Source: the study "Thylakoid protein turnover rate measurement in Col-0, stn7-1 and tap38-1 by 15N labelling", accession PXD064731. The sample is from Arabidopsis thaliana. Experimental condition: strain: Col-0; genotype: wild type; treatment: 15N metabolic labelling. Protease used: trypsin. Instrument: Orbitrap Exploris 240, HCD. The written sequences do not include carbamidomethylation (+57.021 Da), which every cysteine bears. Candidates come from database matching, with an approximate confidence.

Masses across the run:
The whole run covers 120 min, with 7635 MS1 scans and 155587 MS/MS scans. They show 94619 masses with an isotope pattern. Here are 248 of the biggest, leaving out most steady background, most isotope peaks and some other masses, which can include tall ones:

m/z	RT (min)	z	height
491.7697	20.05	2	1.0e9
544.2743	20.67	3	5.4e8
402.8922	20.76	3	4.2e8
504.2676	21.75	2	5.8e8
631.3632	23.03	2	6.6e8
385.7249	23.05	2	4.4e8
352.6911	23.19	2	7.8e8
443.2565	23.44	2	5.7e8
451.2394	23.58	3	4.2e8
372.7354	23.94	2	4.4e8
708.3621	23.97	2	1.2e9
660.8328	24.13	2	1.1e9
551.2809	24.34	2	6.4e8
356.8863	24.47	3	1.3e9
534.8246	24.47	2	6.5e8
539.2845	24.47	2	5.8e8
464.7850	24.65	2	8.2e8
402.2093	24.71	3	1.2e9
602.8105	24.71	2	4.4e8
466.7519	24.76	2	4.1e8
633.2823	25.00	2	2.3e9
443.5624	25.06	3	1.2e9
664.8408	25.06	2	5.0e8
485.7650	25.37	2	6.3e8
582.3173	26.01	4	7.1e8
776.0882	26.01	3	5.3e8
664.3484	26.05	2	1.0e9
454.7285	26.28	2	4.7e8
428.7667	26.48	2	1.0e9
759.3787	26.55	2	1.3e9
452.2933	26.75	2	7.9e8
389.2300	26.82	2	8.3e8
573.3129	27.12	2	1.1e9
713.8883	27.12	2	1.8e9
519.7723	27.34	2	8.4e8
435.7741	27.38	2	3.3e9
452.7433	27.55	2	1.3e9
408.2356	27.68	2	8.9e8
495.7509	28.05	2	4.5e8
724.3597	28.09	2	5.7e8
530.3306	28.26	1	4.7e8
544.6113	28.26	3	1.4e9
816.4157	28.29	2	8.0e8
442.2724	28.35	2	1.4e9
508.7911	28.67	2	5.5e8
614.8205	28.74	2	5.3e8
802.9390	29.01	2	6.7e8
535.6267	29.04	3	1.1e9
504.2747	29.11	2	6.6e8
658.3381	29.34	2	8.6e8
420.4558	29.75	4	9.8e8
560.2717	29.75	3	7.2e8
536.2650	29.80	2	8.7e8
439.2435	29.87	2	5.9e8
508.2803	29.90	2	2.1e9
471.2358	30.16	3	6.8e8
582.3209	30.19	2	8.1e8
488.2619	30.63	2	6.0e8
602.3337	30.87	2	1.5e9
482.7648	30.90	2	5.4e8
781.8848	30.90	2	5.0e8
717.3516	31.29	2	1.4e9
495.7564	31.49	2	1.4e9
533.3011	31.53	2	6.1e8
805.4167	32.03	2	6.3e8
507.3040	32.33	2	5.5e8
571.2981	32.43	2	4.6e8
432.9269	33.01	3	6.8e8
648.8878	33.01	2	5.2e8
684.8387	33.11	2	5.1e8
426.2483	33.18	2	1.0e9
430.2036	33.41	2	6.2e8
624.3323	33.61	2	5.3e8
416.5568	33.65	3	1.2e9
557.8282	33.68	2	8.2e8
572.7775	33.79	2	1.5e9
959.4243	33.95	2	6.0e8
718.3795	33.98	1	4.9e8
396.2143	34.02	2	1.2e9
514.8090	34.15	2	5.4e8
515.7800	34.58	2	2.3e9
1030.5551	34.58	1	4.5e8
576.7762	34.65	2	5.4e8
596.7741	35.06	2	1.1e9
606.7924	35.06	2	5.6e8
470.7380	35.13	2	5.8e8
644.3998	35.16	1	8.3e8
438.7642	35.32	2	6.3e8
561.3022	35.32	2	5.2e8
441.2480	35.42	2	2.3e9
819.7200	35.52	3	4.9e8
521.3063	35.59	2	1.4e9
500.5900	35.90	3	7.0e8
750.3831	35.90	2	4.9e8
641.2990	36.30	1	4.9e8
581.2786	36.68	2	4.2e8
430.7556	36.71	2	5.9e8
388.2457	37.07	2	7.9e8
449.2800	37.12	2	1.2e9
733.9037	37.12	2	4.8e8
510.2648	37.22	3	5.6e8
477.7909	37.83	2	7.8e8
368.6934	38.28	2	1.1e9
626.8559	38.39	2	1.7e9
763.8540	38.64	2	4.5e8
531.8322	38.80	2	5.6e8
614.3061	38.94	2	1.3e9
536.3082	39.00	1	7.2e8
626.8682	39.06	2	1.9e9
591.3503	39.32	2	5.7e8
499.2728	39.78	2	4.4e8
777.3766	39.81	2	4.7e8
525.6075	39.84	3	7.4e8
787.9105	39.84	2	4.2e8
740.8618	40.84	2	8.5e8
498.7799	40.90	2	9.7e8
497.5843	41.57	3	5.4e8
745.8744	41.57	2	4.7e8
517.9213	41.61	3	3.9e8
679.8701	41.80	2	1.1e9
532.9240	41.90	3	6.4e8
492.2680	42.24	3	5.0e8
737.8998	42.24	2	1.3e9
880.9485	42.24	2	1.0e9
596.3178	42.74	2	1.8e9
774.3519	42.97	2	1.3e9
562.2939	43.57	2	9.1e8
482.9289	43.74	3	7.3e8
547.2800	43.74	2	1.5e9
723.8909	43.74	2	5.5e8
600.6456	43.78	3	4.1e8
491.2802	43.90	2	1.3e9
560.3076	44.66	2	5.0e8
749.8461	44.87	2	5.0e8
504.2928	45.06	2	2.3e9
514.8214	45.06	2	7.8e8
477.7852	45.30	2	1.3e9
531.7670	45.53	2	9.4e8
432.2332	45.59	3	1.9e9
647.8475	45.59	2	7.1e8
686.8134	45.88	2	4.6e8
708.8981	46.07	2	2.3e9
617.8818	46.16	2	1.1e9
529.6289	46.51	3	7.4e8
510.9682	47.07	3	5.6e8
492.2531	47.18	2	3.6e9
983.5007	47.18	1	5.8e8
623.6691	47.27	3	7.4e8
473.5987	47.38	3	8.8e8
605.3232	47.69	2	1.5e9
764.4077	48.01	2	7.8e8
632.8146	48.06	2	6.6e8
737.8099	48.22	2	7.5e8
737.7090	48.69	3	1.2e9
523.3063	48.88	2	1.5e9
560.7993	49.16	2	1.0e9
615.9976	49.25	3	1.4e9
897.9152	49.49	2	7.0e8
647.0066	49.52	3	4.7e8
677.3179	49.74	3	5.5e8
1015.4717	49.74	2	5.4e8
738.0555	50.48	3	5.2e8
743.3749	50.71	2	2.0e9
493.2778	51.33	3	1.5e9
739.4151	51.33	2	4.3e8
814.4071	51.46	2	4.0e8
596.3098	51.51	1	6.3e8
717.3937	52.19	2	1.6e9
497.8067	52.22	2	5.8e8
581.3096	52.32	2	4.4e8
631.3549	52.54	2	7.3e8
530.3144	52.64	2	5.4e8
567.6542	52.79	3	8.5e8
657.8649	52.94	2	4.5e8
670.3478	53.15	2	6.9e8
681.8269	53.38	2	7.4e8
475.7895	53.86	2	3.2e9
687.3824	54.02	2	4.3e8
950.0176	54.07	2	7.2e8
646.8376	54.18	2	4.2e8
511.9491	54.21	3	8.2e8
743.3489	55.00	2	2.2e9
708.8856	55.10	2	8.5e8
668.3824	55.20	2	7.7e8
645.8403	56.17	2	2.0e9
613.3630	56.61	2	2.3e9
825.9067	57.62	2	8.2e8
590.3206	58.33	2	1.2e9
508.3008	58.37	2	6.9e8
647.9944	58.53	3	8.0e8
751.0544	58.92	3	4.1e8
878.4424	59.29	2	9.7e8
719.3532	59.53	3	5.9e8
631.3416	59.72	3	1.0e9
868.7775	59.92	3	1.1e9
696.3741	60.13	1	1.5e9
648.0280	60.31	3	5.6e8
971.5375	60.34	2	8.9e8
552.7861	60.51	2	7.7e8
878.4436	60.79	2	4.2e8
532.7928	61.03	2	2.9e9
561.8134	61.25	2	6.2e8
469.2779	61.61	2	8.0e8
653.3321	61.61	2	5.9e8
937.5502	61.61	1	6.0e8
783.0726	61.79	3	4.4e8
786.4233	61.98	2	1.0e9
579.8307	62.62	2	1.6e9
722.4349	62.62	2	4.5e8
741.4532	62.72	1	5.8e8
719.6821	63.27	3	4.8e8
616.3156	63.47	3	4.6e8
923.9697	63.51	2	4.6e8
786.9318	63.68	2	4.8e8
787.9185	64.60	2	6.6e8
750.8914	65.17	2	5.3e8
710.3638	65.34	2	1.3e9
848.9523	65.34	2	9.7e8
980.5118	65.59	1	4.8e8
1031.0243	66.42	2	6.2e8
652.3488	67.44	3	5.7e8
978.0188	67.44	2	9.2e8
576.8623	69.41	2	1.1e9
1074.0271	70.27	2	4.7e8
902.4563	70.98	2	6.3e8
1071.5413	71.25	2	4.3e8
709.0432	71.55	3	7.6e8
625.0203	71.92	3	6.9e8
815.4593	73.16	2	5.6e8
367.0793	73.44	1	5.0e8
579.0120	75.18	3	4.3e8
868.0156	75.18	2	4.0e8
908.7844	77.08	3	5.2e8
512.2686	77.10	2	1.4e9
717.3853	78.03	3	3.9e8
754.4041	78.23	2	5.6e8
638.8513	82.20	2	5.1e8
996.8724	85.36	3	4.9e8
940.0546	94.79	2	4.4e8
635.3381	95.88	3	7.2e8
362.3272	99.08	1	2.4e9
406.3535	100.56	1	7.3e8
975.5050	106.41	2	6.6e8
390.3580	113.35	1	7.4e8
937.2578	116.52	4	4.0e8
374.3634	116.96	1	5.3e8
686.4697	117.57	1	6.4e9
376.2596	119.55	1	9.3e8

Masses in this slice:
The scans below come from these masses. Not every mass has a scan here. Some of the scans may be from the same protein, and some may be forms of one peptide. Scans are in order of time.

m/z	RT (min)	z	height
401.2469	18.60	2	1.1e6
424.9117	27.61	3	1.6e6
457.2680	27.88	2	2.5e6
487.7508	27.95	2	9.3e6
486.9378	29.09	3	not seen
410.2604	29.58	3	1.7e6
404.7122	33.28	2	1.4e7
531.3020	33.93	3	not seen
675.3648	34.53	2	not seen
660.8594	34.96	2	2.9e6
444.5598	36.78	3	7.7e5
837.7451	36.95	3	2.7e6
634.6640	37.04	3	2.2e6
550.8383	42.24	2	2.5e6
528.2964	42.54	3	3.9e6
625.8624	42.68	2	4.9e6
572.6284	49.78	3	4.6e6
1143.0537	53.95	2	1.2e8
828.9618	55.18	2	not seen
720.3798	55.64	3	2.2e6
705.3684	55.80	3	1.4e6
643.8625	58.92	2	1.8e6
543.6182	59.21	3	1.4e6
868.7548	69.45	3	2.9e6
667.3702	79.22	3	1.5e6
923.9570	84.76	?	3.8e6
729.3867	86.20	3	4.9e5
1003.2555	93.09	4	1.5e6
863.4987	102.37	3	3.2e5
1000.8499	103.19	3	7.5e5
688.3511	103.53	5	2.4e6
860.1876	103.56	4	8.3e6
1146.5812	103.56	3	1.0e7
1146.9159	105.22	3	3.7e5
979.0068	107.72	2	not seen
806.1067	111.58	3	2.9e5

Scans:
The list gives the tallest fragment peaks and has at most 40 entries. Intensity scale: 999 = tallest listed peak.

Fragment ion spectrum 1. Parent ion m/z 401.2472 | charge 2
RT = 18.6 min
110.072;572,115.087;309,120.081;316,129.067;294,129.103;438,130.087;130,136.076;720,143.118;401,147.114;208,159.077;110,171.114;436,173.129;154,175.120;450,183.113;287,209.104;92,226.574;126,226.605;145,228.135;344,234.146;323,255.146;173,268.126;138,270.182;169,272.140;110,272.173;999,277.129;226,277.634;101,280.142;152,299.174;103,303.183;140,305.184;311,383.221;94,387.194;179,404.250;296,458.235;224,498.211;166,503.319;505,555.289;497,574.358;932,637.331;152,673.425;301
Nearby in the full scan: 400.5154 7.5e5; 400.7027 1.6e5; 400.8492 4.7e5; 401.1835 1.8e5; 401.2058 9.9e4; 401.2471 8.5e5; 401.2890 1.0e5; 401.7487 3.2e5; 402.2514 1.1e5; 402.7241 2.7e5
Explained peaks:
mz,ion
147.114,y1
234.146,y2
305.184,y3
404.250,y4
503.319,y5
574.358,y6
673.425,y7
129.067,b2
228.135,b3
299.174,b4
129.103,y1-H2O
130.087,y1-NH3
270.182,internal VAV
Ranking:
* GAVAVVASK (99%)

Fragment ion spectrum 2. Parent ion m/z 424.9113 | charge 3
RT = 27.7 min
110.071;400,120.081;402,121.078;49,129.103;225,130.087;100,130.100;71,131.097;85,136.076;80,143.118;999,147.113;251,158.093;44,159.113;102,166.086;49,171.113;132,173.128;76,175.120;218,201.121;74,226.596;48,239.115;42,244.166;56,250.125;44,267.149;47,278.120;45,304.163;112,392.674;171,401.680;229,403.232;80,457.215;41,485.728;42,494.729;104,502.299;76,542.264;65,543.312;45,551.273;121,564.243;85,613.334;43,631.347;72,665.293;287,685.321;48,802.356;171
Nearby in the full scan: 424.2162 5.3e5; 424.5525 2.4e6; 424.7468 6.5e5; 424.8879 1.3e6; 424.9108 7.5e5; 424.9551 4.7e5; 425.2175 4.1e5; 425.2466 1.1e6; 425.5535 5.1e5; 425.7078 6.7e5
Explained peaks:
mz,ion
175.120,y1
403.232,y3
502.299,y4
631.347,y5
543.312,b5
158.093,y1-NH3
613.334,y5-H2O
Ranking:
* KLTEAVEVIDR (90%)

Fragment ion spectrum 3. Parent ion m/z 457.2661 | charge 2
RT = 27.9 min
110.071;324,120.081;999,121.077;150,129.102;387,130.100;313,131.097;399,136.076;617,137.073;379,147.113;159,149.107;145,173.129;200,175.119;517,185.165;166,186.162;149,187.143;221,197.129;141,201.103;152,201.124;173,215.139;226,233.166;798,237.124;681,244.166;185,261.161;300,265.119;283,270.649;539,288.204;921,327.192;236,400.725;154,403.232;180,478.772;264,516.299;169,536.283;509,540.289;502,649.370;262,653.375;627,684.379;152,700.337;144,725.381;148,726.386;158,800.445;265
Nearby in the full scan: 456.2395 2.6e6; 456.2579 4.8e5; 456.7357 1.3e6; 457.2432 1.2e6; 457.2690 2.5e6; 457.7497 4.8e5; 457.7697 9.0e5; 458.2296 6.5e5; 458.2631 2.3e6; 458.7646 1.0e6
Explained peaks:
mz,ion
175.119,y1
288.204,y2
403.232,y3
540.289,y4
270.649,y4^2+
653.375,y5
327.192,y5^2+
800.445,y6
400.725,y6^2+
261.161,b2
233.166,a2
110.071,immonium H
120.081,immonium F
Ranking:
* LFLHDIR (99%)

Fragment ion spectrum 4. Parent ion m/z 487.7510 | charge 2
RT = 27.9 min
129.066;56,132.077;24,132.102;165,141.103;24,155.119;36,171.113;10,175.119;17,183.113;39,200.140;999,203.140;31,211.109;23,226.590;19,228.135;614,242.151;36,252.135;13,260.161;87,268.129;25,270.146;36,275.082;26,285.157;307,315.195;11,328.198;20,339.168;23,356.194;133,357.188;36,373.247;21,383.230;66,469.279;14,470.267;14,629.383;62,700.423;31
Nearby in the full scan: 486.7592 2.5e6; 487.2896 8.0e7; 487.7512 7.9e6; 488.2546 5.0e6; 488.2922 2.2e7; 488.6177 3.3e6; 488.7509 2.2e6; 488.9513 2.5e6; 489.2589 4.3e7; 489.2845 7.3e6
Explained peaks:
mz,ion
175.119,y1
629.383,y5
315.195,y5^2+
700.423,y6
275.082,b2
Ranking:
* NCAPIMLR (90%)

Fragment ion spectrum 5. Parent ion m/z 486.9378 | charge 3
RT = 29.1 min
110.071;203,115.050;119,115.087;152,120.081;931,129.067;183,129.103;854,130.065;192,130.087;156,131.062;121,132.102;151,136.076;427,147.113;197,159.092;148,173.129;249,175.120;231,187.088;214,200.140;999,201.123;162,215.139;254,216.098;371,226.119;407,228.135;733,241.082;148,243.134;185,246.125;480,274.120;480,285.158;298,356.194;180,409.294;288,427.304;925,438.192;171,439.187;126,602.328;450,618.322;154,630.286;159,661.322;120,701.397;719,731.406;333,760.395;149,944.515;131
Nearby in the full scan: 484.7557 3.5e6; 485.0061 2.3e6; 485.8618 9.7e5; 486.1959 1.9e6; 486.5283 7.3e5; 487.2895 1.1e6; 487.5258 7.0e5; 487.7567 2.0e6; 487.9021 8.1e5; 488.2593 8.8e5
Explained peaks:
mz,ion
175.120,y1
661.322,y5
760.395,y6
944.515,y8
216.098,b2
Ranking:
* SQSLVALVNDKER (90%)

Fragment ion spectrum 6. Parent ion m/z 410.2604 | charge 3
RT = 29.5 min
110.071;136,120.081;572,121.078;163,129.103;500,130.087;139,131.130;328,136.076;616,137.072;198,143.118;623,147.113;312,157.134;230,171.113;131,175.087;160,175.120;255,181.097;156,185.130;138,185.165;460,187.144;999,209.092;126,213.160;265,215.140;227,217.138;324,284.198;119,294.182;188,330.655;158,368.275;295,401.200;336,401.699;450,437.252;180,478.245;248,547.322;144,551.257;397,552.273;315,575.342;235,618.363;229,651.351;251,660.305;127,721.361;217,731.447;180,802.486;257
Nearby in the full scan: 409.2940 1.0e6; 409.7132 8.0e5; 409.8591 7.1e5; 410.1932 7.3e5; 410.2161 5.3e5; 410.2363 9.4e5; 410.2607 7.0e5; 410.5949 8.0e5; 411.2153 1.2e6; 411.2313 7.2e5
Explained peaks:
mz,ion
147.113,y1
547.322,y5
618.363,y6
731.447,y7
802.486,y8
215.140,b2
129.103,y1-H2O
130.087,y1-NH3
187.144,a2
284.198,internal VLA
Ranking:
* TLVLALATGNKK (99%)

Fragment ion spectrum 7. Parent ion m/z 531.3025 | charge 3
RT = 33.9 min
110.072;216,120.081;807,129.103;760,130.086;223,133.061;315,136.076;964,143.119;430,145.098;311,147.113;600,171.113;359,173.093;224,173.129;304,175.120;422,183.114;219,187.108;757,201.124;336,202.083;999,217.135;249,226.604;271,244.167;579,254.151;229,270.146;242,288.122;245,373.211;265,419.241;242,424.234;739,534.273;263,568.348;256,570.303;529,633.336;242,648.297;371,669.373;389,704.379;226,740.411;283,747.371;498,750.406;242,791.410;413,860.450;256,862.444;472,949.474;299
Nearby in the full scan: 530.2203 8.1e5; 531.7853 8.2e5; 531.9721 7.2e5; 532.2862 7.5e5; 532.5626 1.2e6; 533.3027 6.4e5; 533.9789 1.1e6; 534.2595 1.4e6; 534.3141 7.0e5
Explained peaks:
mz,ion
147.113,y1
244.167,y2
568.348,y5
570.303,b5
669.373,b6
740.411,b7
129.103,y1-H2O
130.086,y1-NH3
Ranking:
* ANRLDVANAVNPLPK (90%)

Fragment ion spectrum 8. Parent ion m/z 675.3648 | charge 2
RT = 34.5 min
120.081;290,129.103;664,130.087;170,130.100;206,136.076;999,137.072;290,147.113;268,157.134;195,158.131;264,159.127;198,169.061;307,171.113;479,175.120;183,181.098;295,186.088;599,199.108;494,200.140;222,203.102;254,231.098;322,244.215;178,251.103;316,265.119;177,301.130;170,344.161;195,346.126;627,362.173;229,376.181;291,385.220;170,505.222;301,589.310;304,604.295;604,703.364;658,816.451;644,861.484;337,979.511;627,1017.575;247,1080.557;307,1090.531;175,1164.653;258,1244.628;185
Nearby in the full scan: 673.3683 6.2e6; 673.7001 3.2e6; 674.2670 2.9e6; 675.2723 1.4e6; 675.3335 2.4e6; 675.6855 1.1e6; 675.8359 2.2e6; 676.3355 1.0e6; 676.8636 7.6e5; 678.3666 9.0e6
Explained peaks:
mz,ion
147.113,y1
385.220,y3
861.484,y7
1017.575,y9
1164.653,y10
186.088,b2
129.103,y1-H2O
130.087,y1-NH3
169.061,b2-NH3
120.081,immonium F
136.076,immonium Y
Ranking:
* GQFGVTYLVTHK (90%)

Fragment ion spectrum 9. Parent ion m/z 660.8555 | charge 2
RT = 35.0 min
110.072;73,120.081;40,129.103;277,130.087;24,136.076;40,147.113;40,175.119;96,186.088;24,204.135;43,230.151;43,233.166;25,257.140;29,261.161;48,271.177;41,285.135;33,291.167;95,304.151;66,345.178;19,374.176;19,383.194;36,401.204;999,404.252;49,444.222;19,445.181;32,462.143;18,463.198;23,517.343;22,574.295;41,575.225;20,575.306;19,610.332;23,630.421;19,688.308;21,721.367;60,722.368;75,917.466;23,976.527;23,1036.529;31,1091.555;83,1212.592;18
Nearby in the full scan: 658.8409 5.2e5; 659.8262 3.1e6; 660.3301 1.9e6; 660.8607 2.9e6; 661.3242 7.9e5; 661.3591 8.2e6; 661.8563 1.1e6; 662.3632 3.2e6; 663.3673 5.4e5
Explained peaks:
mz,ion
147.113,y1
204.135,y2
291.167,y3
404.252,y4
630.421,y6
976.527,y8
1091.555,y9
610.332,y10^2+
230.151,b2
345.178,b3
917.466,b7
129.103,y1-H2O
130.087,y1-NH3
Ranking:
* TKDCWLIISGK (99%)

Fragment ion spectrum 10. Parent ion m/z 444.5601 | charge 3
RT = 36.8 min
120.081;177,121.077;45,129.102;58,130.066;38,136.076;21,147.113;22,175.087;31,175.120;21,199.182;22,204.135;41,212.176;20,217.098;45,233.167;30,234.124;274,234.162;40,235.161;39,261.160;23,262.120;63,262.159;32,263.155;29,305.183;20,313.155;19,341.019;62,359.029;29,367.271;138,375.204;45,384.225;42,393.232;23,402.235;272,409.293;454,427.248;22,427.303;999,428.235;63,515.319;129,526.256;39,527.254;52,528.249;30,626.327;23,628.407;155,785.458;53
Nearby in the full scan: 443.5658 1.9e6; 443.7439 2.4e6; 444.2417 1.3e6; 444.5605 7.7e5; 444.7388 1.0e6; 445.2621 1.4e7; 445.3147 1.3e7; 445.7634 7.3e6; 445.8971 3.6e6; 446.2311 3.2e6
Explained peaks:
mz,ion
147.113,y1
261.160,y2
375.204,y3
384.225,b4
129.102,y1-H2O
Ranking:
* NGLVLVDDMNNK (50%)
* something unlisted (50%)

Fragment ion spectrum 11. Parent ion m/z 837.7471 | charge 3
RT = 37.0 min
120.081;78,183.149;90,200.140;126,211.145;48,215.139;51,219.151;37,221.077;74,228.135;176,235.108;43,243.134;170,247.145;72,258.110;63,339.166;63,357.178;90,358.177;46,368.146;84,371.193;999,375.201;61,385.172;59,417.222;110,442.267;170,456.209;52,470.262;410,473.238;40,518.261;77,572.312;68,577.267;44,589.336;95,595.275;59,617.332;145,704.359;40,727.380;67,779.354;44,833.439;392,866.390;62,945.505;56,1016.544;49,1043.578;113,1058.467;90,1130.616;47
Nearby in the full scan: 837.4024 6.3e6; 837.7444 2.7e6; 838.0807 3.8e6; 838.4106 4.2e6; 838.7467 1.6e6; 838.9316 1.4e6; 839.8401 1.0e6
Explained peaks:
mz,ion
833.439,y9
417.222,y9^2+
1043.578,y11
1130.616,y12
727.380,y15^2+
1058.467,b10
456.209,b5-H2O
Ranking:
* TSDGLEPKDDPPESPLPSSSSALGK (60%)
* something unlisted (40%)

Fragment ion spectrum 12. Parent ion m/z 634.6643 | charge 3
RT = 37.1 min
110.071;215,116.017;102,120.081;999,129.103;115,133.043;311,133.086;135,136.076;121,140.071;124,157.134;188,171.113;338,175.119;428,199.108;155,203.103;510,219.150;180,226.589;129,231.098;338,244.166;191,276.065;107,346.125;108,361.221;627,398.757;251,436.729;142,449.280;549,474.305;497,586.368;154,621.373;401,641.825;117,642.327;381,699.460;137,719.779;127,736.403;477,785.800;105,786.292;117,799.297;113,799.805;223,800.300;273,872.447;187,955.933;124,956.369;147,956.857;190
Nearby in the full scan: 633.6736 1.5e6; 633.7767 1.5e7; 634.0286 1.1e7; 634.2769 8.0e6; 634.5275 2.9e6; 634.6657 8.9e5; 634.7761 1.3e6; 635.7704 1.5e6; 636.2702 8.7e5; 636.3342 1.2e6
Explained peaks:
mz,ion
175.119,y1
872.447,y8
436.729,y8^2+
157.134,a2
110.071,immonium H
Ranking:
* ALDEHLITHPSDVDALR (60%)
* something unlisted (40%)

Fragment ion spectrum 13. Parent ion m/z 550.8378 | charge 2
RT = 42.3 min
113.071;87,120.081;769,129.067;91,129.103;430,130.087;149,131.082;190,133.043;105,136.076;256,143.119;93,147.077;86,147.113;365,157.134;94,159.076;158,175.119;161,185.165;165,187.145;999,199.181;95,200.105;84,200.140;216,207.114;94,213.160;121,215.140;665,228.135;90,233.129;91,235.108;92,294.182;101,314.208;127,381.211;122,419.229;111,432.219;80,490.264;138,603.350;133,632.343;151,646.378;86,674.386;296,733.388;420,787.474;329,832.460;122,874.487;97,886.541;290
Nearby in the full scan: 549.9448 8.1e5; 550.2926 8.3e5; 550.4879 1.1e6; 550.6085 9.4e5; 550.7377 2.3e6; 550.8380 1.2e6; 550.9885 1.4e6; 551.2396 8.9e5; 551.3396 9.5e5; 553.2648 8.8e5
Against scan 6, this peptide measures about 128.10 Da lighter. Recurring here: scan 6's b2 and y1. Moved by the same mass: that scan's y5 to 419.229 (y4 here), y6 to 490.264 (y5 here), y7 to 603.350 (y6 here), y8 to 674.386 (y7 here).
Explained peaks:
mz,ion
147.113,y1
419.229,y4
490.264,y5
603.350,y6
674.386,y7
787.474,y8
886.541,y9
215.140,b2
314.208,b3
129.103,y1-H2O
130.087,y1-NH3
187.145,a2
131.082,internal TG-CO
159.076,internal TG
185.165,internal LV-CO
213.160,internal LV
Ranking:
* TLVLALATGNK (99%)

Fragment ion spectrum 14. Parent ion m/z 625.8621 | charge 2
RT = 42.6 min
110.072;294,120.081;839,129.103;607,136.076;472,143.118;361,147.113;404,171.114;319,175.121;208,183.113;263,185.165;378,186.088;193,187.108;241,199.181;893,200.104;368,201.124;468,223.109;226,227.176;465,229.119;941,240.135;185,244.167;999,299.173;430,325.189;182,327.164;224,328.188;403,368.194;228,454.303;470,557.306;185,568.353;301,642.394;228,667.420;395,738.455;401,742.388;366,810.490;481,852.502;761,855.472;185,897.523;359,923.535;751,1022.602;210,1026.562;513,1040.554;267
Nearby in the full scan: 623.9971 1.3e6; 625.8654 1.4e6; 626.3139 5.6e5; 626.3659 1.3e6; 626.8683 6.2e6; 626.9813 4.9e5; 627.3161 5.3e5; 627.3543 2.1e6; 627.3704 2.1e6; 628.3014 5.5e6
Relative to scan 7, the neutral mass is about 341.18 Da lighter. The peaks in common include scan 7's y1, y2 and y5. Moved by the same mass: scan 7's b6 to 328.188 (b3 here).
Explained peaks:
mz,ion
147.113,y1
244.167,y2
454.303,y4
568.353,y5
667.420,y6
738.455,y7
852.502,y8
923.535,y9
1022.602,y10
229.119,b2
328.188,b3
129.103,y1-H2O
201.124,a2
325.189,internal NPL
Ranking:
* LDVANAVNPLPK (99%)

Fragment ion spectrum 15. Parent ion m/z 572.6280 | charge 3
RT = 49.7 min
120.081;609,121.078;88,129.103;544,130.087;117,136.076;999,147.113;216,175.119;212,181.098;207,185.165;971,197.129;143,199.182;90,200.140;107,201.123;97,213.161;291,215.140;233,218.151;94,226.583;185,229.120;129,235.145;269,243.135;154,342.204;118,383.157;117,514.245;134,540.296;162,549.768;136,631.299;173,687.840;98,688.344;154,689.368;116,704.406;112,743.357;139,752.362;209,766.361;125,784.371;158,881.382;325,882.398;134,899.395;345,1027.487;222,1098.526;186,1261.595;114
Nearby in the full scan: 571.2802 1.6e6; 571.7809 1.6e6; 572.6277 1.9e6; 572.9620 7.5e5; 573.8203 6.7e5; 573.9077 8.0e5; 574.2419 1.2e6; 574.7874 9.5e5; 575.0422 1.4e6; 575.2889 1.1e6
Explained peaks:
mz,ion
175.119,y1
540.296,y4
784.371,y6
899.395,y7
1027.487,y8
514.245,y8^2+
1098.526,y9
549.768,y9^2+
1261.595,y10
631.299,y10^2+
687.840,y11^2+
752.362,y12^2+
213.161,b2
342.204,b3
766.361,y6-H2O
881.382,y7-H2O
743.357,y12-H2O^2+
185.165,a2
200.140,internal AK
201.123,internal VE-CO
215.140,internal EL-CO
229.120,internal VE
243.135,internal EL
120.081,immonium F
136.076,immonium Y
688.344,y11^2+ isotope
Ranking:
* LVELYAKDEDAFFR (99%)

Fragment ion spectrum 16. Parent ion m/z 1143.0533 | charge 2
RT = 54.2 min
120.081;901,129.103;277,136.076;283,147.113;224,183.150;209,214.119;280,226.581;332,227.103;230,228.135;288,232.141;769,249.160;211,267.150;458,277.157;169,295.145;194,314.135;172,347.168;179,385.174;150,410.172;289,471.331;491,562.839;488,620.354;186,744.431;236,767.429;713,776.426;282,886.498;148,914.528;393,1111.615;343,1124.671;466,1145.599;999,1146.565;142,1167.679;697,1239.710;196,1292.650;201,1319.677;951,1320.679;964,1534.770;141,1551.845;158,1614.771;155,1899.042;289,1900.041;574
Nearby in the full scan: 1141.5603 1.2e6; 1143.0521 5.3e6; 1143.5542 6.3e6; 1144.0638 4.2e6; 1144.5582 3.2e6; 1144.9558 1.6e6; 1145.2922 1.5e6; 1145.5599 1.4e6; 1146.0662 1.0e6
Explained peaks: none made
Ranking: not identified

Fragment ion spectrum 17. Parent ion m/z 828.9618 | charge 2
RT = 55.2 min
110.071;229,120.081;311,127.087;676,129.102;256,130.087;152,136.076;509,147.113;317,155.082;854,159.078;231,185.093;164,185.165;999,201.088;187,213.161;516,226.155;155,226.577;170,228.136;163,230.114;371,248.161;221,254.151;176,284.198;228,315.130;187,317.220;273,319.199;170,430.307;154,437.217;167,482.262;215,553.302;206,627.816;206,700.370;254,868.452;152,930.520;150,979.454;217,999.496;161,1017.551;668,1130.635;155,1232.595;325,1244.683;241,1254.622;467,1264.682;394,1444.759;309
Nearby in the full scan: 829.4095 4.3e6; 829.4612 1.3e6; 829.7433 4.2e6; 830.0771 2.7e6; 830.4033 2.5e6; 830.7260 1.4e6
Explained peaks:
mz,ion
147.113,y1
317.220,y3
430.307,y4
930.520,y8
1017.551,y9
1130.635,y10
1244.683,y11
1444.759,y13
213.161,b2
284.198,b3
129.102,y1-H2O
130.087,y1-NH3
185.165,a2
315.130,internal AEN
Ranking:
* VIAENLSEEEIIGLK (99%)

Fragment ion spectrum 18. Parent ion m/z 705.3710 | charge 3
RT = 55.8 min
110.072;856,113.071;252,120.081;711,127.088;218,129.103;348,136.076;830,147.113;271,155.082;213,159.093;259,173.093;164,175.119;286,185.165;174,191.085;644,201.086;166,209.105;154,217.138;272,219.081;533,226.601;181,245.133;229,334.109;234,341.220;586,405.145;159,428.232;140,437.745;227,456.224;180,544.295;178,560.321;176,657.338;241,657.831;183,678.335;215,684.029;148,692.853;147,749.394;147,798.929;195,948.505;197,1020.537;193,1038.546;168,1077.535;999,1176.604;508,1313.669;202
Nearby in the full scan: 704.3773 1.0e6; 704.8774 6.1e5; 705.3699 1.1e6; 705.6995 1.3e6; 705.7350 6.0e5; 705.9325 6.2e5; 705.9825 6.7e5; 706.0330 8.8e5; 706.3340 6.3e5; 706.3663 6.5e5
Explained peaks:
mz,ion
175.119,y1
1077.535,y10
1176.604,y11
1313.669,y12
657.338,y12^2+
692.853,y13^2+
749.394,y14^2+
798.929,y15^2+
948.505,y18^2+
219.081,b2
334.109,b3
405.145,b4
155.082,b2-CH4SO
191.085,a2
684.029,parent-CH4SO^3+
173.093,internal TA
209.105,internal AH
110.072,immonium H
159.093,immonium W
Ranking:
* M[+15.9949]ADALVIAHVGGTALWESTR (90%)

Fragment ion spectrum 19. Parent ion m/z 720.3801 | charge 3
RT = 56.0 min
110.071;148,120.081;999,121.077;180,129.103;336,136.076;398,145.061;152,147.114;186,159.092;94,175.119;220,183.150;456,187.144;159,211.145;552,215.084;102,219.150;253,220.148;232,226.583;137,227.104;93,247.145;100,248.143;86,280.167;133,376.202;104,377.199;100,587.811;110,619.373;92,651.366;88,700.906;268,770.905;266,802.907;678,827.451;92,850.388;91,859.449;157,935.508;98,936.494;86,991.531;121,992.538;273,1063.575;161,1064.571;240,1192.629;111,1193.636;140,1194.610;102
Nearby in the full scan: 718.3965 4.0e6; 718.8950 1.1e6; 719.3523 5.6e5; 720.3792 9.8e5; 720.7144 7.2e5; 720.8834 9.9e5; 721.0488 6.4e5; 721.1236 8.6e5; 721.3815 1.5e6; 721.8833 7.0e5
Explained peaks:
mz,ion
147.114,y1
802.907,y13^2+
859.449,y14^2+
145.061,b2
129.103,y1-H2O
770.905,y13-CH4SO^2+
827.451,y14-CH4SO^2+
120.081,immonium F
Ranking:
* SGSPLIPLAEFREPEIM[+15.9949]EK (60%)
* something unlisted (40%)

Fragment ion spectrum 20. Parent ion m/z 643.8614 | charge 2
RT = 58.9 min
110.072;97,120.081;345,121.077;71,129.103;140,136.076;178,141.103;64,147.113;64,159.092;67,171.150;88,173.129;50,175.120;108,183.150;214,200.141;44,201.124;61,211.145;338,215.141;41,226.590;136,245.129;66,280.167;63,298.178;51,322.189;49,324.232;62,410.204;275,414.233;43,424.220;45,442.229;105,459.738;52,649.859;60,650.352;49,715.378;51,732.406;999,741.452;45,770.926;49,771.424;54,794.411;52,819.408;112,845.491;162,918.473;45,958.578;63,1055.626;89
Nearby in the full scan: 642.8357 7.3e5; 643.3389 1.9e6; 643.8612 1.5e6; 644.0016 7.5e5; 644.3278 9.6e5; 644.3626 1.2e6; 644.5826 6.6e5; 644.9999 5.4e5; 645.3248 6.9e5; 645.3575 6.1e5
Explained peaks:
mz,ion
175.120,y1
322.189,y2
732.406,y6
845.491,y7
958.578,y8
1055.626,y9
442.229,b5
715.378,y6-NH3
424.220,b5-H2O
414.233,a5
183.150,internal PL-CO
211.145,internal PL
280.167,internal SPL-H2O
298.178,internal SPL
120.081,immonium F
Ranking:
* SGSPLIPLAEFR (99%)

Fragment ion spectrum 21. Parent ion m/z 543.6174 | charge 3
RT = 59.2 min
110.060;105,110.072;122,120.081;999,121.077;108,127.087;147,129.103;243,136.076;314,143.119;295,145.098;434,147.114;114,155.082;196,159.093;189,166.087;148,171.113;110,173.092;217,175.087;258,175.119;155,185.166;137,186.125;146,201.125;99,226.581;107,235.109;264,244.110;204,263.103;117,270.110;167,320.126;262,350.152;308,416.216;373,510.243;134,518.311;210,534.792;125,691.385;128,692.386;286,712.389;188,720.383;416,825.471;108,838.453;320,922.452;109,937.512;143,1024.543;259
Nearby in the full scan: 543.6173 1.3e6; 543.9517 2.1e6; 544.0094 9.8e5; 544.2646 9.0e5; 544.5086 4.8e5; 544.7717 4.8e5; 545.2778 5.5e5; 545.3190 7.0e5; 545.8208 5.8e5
Explained peaks:
mz,ion
147.114,y1
416.216,y4
691.385,y6
838.453,y7
937.512,y8
1024.543,y9
173.092,b2
129.103,y1-H2O
155.082,b2-H2O
270.110,b3-H2O
145.098,a2
320.126,internal DFG
120.081,immonium F
Ranking:
* ATDFGLSVFFKPGDK (99%)

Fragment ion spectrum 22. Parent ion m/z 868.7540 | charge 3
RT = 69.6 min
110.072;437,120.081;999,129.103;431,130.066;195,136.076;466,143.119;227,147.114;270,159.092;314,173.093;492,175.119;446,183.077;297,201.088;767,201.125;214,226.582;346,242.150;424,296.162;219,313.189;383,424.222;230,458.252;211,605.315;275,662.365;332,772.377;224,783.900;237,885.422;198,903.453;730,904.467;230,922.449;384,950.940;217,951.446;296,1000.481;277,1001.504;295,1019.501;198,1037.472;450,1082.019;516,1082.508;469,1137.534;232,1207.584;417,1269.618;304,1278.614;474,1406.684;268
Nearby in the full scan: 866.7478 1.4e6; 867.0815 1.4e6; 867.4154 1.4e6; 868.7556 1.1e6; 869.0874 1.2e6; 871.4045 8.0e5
Explained peaks:
mz,ion
175.119,y1
458.252,y3
605.315,y4
922.449,y7
1037.472,y8
1207.584,y10
1278.614,y11
1406.684,y12
772.377,y13^2+
950.940,y16^2+
1082.019,y18^2+
201.088,b2
1000.481,b18^2+
1137.534,y19-NH3^2+
183.077,b2-H2O
296.162,b3-H2O
424.222,b4-H2O
173.093,a2
242.150,internal LQ
313.189,internal ALQ
110.072,immonium H
120.081,immonium F
136.076,immonium Y
159.092,immonium W
951.446,y16^2+ isotope
Ranking:
* EALQYVDELHQAGIDTSEFPWR (99%)

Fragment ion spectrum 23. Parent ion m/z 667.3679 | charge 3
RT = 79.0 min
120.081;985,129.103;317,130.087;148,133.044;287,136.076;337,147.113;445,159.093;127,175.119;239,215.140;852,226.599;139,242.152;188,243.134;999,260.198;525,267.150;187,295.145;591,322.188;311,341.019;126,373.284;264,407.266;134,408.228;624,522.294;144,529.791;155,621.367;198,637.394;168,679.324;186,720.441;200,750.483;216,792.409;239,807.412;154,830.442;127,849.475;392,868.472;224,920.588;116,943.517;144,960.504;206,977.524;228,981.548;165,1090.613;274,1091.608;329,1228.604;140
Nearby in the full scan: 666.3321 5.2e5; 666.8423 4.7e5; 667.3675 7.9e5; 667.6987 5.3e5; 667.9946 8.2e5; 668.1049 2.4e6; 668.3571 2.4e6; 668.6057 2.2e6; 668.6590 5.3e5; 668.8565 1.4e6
Explained peaks:
mz,ion
147.113,y1
260.198,y2
373.284,y3
637.394,y5
750.483,y6
920.588,y8
679.324,b5
792.409,b6
129.103,y1-H2O
130.087,y1-NH3
120.081,immonium F
133.044,immonium C(cam)
136.076,immonium Y
Ranking:
* DFRPYLCQGIIYTLLK (99%)
Likely also present: LELQEVVDFLK/2 at m/z 666.87, with b2 243.134, y3 407.266, y4 522.294, y5 621.367, y7 849.475

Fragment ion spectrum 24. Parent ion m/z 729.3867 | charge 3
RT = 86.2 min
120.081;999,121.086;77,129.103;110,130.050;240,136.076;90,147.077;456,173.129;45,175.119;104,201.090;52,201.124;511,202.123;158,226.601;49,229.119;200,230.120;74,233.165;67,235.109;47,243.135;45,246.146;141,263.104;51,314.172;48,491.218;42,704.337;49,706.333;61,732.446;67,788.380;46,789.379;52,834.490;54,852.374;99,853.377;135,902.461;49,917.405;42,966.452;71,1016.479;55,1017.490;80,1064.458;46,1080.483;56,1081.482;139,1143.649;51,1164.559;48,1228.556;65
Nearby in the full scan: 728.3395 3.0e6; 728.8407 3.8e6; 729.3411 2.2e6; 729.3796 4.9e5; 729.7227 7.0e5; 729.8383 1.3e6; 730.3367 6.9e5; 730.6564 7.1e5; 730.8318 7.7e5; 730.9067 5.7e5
Explained peaks:
mz,ion
834.490,y8
129.103,y1-H2O
233.165,a2
314.172,internal AEI
120.081,immonium F
136.076,immonium Y
121.086,immonium F isotope
Ranking:
* LFESYAEILASQGLLTTAMK (60%)
* something unlisted (40%)

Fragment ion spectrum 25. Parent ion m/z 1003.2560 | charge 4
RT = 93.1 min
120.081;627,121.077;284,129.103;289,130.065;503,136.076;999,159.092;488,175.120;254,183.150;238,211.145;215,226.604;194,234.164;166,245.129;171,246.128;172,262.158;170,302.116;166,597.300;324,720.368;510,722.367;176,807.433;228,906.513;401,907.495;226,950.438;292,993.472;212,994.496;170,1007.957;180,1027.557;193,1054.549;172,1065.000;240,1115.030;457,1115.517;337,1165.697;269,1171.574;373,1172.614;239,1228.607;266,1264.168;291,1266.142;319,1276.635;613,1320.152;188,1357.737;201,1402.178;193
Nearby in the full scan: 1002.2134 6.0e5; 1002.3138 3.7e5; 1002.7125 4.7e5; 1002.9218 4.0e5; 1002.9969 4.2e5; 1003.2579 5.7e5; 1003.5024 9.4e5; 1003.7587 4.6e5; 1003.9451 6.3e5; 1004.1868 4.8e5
Explained peaks:
mz,ion
175.120,y1
950.438,y14^2+
1007.957,y15^2+
1115.030,y17^2+
1171.574,y18^2+
1276.635,y20^2+
1320.152,y21^2+
597.300,b6
807.433,b8
906.513,b9
183.150,internal PL-CO
211.145,internal PL
302.116,internal WD
120.081,immonium F
136.076,immonium Y
159.092,immonium W
Ranking:
* TPNAVNPLVWDYSPLLTIDTWEHAYYLDFENRR at M+1 (90%)

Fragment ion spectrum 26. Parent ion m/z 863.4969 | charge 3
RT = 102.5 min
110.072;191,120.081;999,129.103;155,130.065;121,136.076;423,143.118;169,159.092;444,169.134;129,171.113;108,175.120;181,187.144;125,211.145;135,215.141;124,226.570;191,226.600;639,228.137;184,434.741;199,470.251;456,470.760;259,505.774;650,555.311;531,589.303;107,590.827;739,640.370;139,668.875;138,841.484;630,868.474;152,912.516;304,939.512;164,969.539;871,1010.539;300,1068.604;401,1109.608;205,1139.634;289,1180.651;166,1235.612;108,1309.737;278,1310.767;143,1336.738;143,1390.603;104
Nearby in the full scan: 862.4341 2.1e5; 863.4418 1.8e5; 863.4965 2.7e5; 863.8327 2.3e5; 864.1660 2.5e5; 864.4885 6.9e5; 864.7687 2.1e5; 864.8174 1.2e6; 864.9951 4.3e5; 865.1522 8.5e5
Explained peaks:
mz,ion
175.120,y1
841.484,y7
912.516,y8
969.539,y9
1068.604,y10
1139.634,y11
1309.737,y13
868.474,b7
434.741,b7^2+
939.512,b8
470.251,b8^2+
1010.539,b9
505.774,b9^2+
1109.608,b10
555.311,b10^2+
1180.651,b11
590.827,b11^2+
640.370,b12^2+
1336.738,b13
668.875,b13^2+
143.118,internal AV-CO
171.113,internal AV
211.145,internal PL
228.137,internal NI
110.072,immonium H
136.076,immonium Y
Ranking:
* HNIYNILAAVAVGIAVGAPLEDIVR (99%)

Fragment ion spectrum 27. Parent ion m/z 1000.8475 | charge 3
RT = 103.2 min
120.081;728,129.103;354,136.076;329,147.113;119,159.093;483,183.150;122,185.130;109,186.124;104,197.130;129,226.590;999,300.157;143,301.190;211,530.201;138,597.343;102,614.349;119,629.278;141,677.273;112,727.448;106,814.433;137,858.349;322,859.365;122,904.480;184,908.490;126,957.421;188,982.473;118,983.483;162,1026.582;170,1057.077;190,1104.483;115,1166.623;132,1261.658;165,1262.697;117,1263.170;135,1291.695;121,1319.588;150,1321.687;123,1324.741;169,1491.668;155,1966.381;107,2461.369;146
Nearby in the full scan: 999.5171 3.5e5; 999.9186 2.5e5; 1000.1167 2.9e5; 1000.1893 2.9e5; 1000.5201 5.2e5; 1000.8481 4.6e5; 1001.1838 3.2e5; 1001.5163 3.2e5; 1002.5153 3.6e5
Explained peaks: none made
Ranking: no confident match

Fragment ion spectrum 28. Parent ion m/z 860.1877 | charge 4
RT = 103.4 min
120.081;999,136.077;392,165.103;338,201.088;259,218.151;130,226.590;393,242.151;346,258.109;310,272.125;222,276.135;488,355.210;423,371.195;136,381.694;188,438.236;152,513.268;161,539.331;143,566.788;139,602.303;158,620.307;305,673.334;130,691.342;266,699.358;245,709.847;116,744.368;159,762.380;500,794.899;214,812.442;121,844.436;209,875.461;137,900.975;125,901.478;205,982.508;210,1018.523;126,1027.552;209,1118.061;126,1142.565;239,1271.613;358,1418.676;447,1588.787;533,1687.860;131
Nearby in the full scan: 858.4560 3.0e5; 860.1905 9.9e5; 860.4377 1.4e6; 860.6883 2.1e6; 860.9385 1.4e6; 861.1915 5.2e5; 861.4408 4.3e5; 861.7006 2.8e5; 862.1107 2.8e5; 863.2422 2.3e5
Explained peaks:
mz,ion
218.151,y2
355.210,y3
539.331,y5
699.358,y6
812.442,y7
1027.552,y9
1142.565,y10
1271.613,y11
1418.676,y12
709.847,y12^2+
1588.787,y14
794.899,y14^2+
1687.860,y15
844.436,y15^2+
900.975,y16^2+
982.508,y17^2+
1118.061,y20^2+
276.135,b2
620.307,b6
691.342,b7
762.380,b8
875.461,b9
602.303,b6-H2O
673.334,b7-H2O
744.368,b8-H2O
201.088,internal EA
242.151,internal LQ
258.109,internal QE
272.125,internal EAA
371.195,internal LQE
120.081,immonium F
136.077,immonium Y
901.478,y16^2+ isotope
Ranking:
* FQSSAVAALQEAAEAYLVGLFEDTNLCAIHAK (99%)

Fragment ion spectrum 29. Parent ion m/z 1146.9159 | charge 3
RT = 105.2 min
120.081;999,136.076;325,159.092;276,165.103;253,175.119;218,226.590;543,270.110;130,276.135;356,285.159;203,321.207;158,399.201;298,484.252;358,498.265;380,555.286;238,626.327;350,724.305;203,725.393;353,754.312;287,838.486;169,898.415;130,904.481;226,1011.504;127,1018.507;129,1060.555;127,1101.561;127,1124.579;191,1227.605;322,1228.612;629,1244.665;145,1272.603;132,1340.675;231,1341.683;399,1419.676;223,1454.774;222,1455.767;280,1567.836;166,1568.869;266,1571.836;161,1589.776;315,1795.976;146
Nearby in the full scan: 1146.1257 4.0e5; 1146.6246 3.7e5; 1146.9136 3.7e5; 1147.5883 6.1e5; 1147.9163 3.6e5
Explained peaks:
mz,ion
1272.603,y11
1419.676,y12
1589.776,y14
1018.507,y18^2+
276.135,b2
1011.504,y9-NH3
120.081,immonium F
136.076,immonium Y
Ranking:
* FQSSAVAALQEAAEAYLVGLFEDTN[+0.9840]LCAIHAK (30%)
* something unlisted (70%)

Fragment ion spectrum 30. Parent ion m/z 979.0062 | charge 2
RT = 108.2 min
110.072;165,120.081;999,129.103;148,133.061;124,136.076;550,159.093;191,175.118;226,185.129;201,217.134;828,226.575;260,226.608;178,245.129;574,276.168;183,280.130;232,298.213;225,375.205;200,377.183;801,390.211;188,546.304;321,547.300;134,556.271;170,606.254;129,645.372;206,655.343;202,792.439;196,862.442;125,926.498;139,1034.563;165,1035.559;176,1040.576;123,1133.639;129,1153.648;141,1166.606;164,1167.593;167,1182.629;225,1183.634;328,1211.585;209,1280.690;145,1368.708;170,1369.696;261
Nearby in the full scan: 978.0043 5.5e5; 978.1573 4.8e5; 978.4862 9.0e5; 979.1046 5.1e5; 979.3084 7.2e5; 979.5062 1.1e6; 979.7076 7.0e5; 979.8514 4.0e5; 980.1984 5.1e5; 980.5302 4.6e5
Explained peaks: none made
Ranking: no reliable match
Seems to contain ions of: AVAGEAGVPFFSCAASEFVELFVGVGASR/3 at m/z 977.82, with y1 175.118, y4 390.211, b7 556.271, y7 645.372, b8 655.343, y8 792.439, y10 1034.563, y11 1133.639

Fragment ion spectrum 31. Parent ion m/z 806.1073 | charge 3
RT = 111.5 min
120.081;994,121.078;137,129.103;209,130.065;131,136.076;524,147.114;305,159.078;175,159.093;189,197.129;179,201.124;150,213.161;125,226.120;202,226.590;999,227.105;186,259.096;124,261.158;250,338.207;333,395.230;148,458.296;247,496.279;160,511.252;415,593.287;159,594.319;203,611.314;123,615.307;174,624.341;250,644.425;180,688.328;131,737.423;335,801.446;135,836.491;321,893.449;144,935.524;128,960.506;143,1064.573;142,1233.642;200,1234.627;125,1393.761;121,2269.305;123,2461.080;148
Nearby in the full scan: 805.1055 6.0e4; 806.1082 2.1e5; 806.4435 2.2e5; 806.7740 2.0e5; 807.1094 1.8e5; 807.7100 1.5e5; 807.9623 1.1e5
Explained peaks:
mz,ion
147.114,y1
261.158,y2
511.252,y4
624.341,y5
737.423,y6
836.491,y7
1393.761,y12
338.207,b3
395.230,b4
496.279,b5
611.314,b6
129.103,y1-H2O
593.287,b6-H2O
197.129,a2
136.076,immonium Y
Ranking:
* [-17.0265]-QILGTDLDALSLEEVVLLSYNK (99%)

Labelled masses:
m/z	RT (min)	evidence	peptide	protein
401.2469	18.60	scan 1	GAVAVVASK	MURE
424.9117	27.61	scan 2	KLTEAVEVIDR	Uncharacterized protein (A0A384KTJ9)
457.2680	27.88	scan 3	LFLHDIR	MURE (or a close relative)
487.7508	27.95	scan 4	NCAPIMLR	APX3 (or a close relative)
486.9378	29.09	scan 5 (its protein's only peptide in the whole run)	SQSLVALVNDKER	EPSIN2 (rests on one peptide)
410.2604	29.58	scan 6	TLVLALATGNKK	SEC31B
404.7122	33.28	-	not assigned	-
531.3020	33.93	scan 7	ANRLDVANAVNPLPK	FSD2
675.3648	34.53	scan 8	GQFGVTYLVTHK	CPK3
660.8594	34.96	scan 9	TKDCWLIISGK	CYTB5-E
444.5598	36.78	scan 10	NGLVLVDDMNNK (uncertain)	CIP4, if the peptide is right
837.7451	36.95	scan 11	TSDGLEPKDDPPESPLPSSSSALGK (uncertain)	RPH1, if the peptide is right
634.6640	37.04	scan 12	ALDEHLITHPSDVDALR (uncertain)	Uncharacterized protein (A0A384KTJ9), if the peptide is right
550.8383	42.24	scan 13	TLVLALATGNK	SEC31B
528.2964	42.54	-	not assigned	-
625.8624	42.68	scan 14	LDVANAVNPLPK	FSD2
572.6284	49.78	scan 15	LVELYAKDEDAFFR	APX3
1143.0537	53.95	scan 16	not assigned	-
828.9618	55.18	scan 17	VIAENLSEEEIIGLK	CPK3
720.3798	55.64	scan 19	SGSPLIPLAEFREPEIM[+15.9949]EK (uncertain)	hypothetical protein (A0A384LEC5), if the peptide is right
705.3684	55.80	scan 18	M[+15.9949]ADALVIAHVGGTALWESTR	SEC31B
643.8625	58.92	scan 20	SGSPLIPLAEFR	hypothetical protein (A0A384LEC5)
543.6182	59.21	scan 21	ATDFGLSVFFKPGDK	CPK3
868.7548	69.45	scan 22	EALQYVDELHQAGIDTSEFPWR	MURE
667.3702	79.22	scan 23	DFRPYLCQGIIYTLLK	Uncharacterized protein (A0A384KTJ9)
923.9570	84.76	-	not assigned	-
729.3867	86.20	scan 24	LFESYAEILASQGLLTTAMK (uncertain)	SEC31B, if the peptide is right
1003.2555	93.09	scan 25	TPNAVNPLVWDYSPLLTIDTWEHAYYLDFENRR at M+1	FSD2
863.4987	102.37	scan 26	HNIYNILAAVAVGIAVGAPLEDIVR	MURE
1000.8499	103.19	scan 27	not assigned	-
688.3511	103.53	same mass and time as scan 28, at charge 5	FQSSAVAALQEAAEAYLVGLFEDTNLCAIHAK	At5g65350 (or a close relative)
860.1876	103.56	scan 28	FQSSAVAALQEAAEAYLVGLFEDTNLCAIHAK	At5g65350 (or a close relative)
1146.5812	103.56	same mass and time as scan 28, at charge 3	FQSSAVAALQEAAEAYLVGLFEDTNLCAIHAK	At5g65350 (or a close relative)
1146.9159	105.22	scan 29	FQSSAVAALQEAAEAYLVGLFEDTN[+0.9840]LCAIHAK (only a guess)	At5g65350 (or a close relative), if the peptide is right
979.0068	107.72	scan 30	not assigned	-
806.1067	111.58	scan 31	[-17.0265]-QILGTDLDALSLEEVVLLSYNK	FSD2

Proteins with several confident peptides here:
- Scans 1, 3, 22 and 26: 4 peptides of UDP-N-acetylmuramoyl-L-alanyl-D-glutamate--2,6-diaminopimelate ligase MurE homolog, chloroplastic (MURE, F4I3P9). These scans cover residues 298-306, 545-569, 695-701 and 746-767 of its 772 residues. 1 of the peptides could also come from a close relative.
- Scans 2 and 23: 2 peptides of Uncharacterized protein (At3g53560, A0A384KTJ9). These scans cover residues 193-203 and 320-335 of its 388 residues. Scan 12 may belong here too.
- Scans 4 and 15: 2 peptides of L-ascorbate peroxidase 3 (APX3, Q42564). These scans cover residues 29-36 and 217-230 of its 287 residues. 1 of the peptides could also come from a close relative.
- Scans 6, 13 and 18: 3 peptides of Protein transport protein SEC31 homolog B (SEC31B, Q8L611). These scans cover residues 590-609 and 721-732 of its 1104 residues. Scan 24 may belong here too.
- Scans 7, 14, 25 and 31: 4 peptides of Superoxide dismutase [Fe] 2, chloroplastic (FSD2, Q9LU64). These scans cover residues 92-113, 185-199 and 210-242 of its 305 residues.
- Scans 8, 17 and 21: 3 peptides of Calcium-dependent protein kinase 3 (CPK3, Q42479). These scans cover residues 87-98, 221-235 and 371-385 of its 529 residues.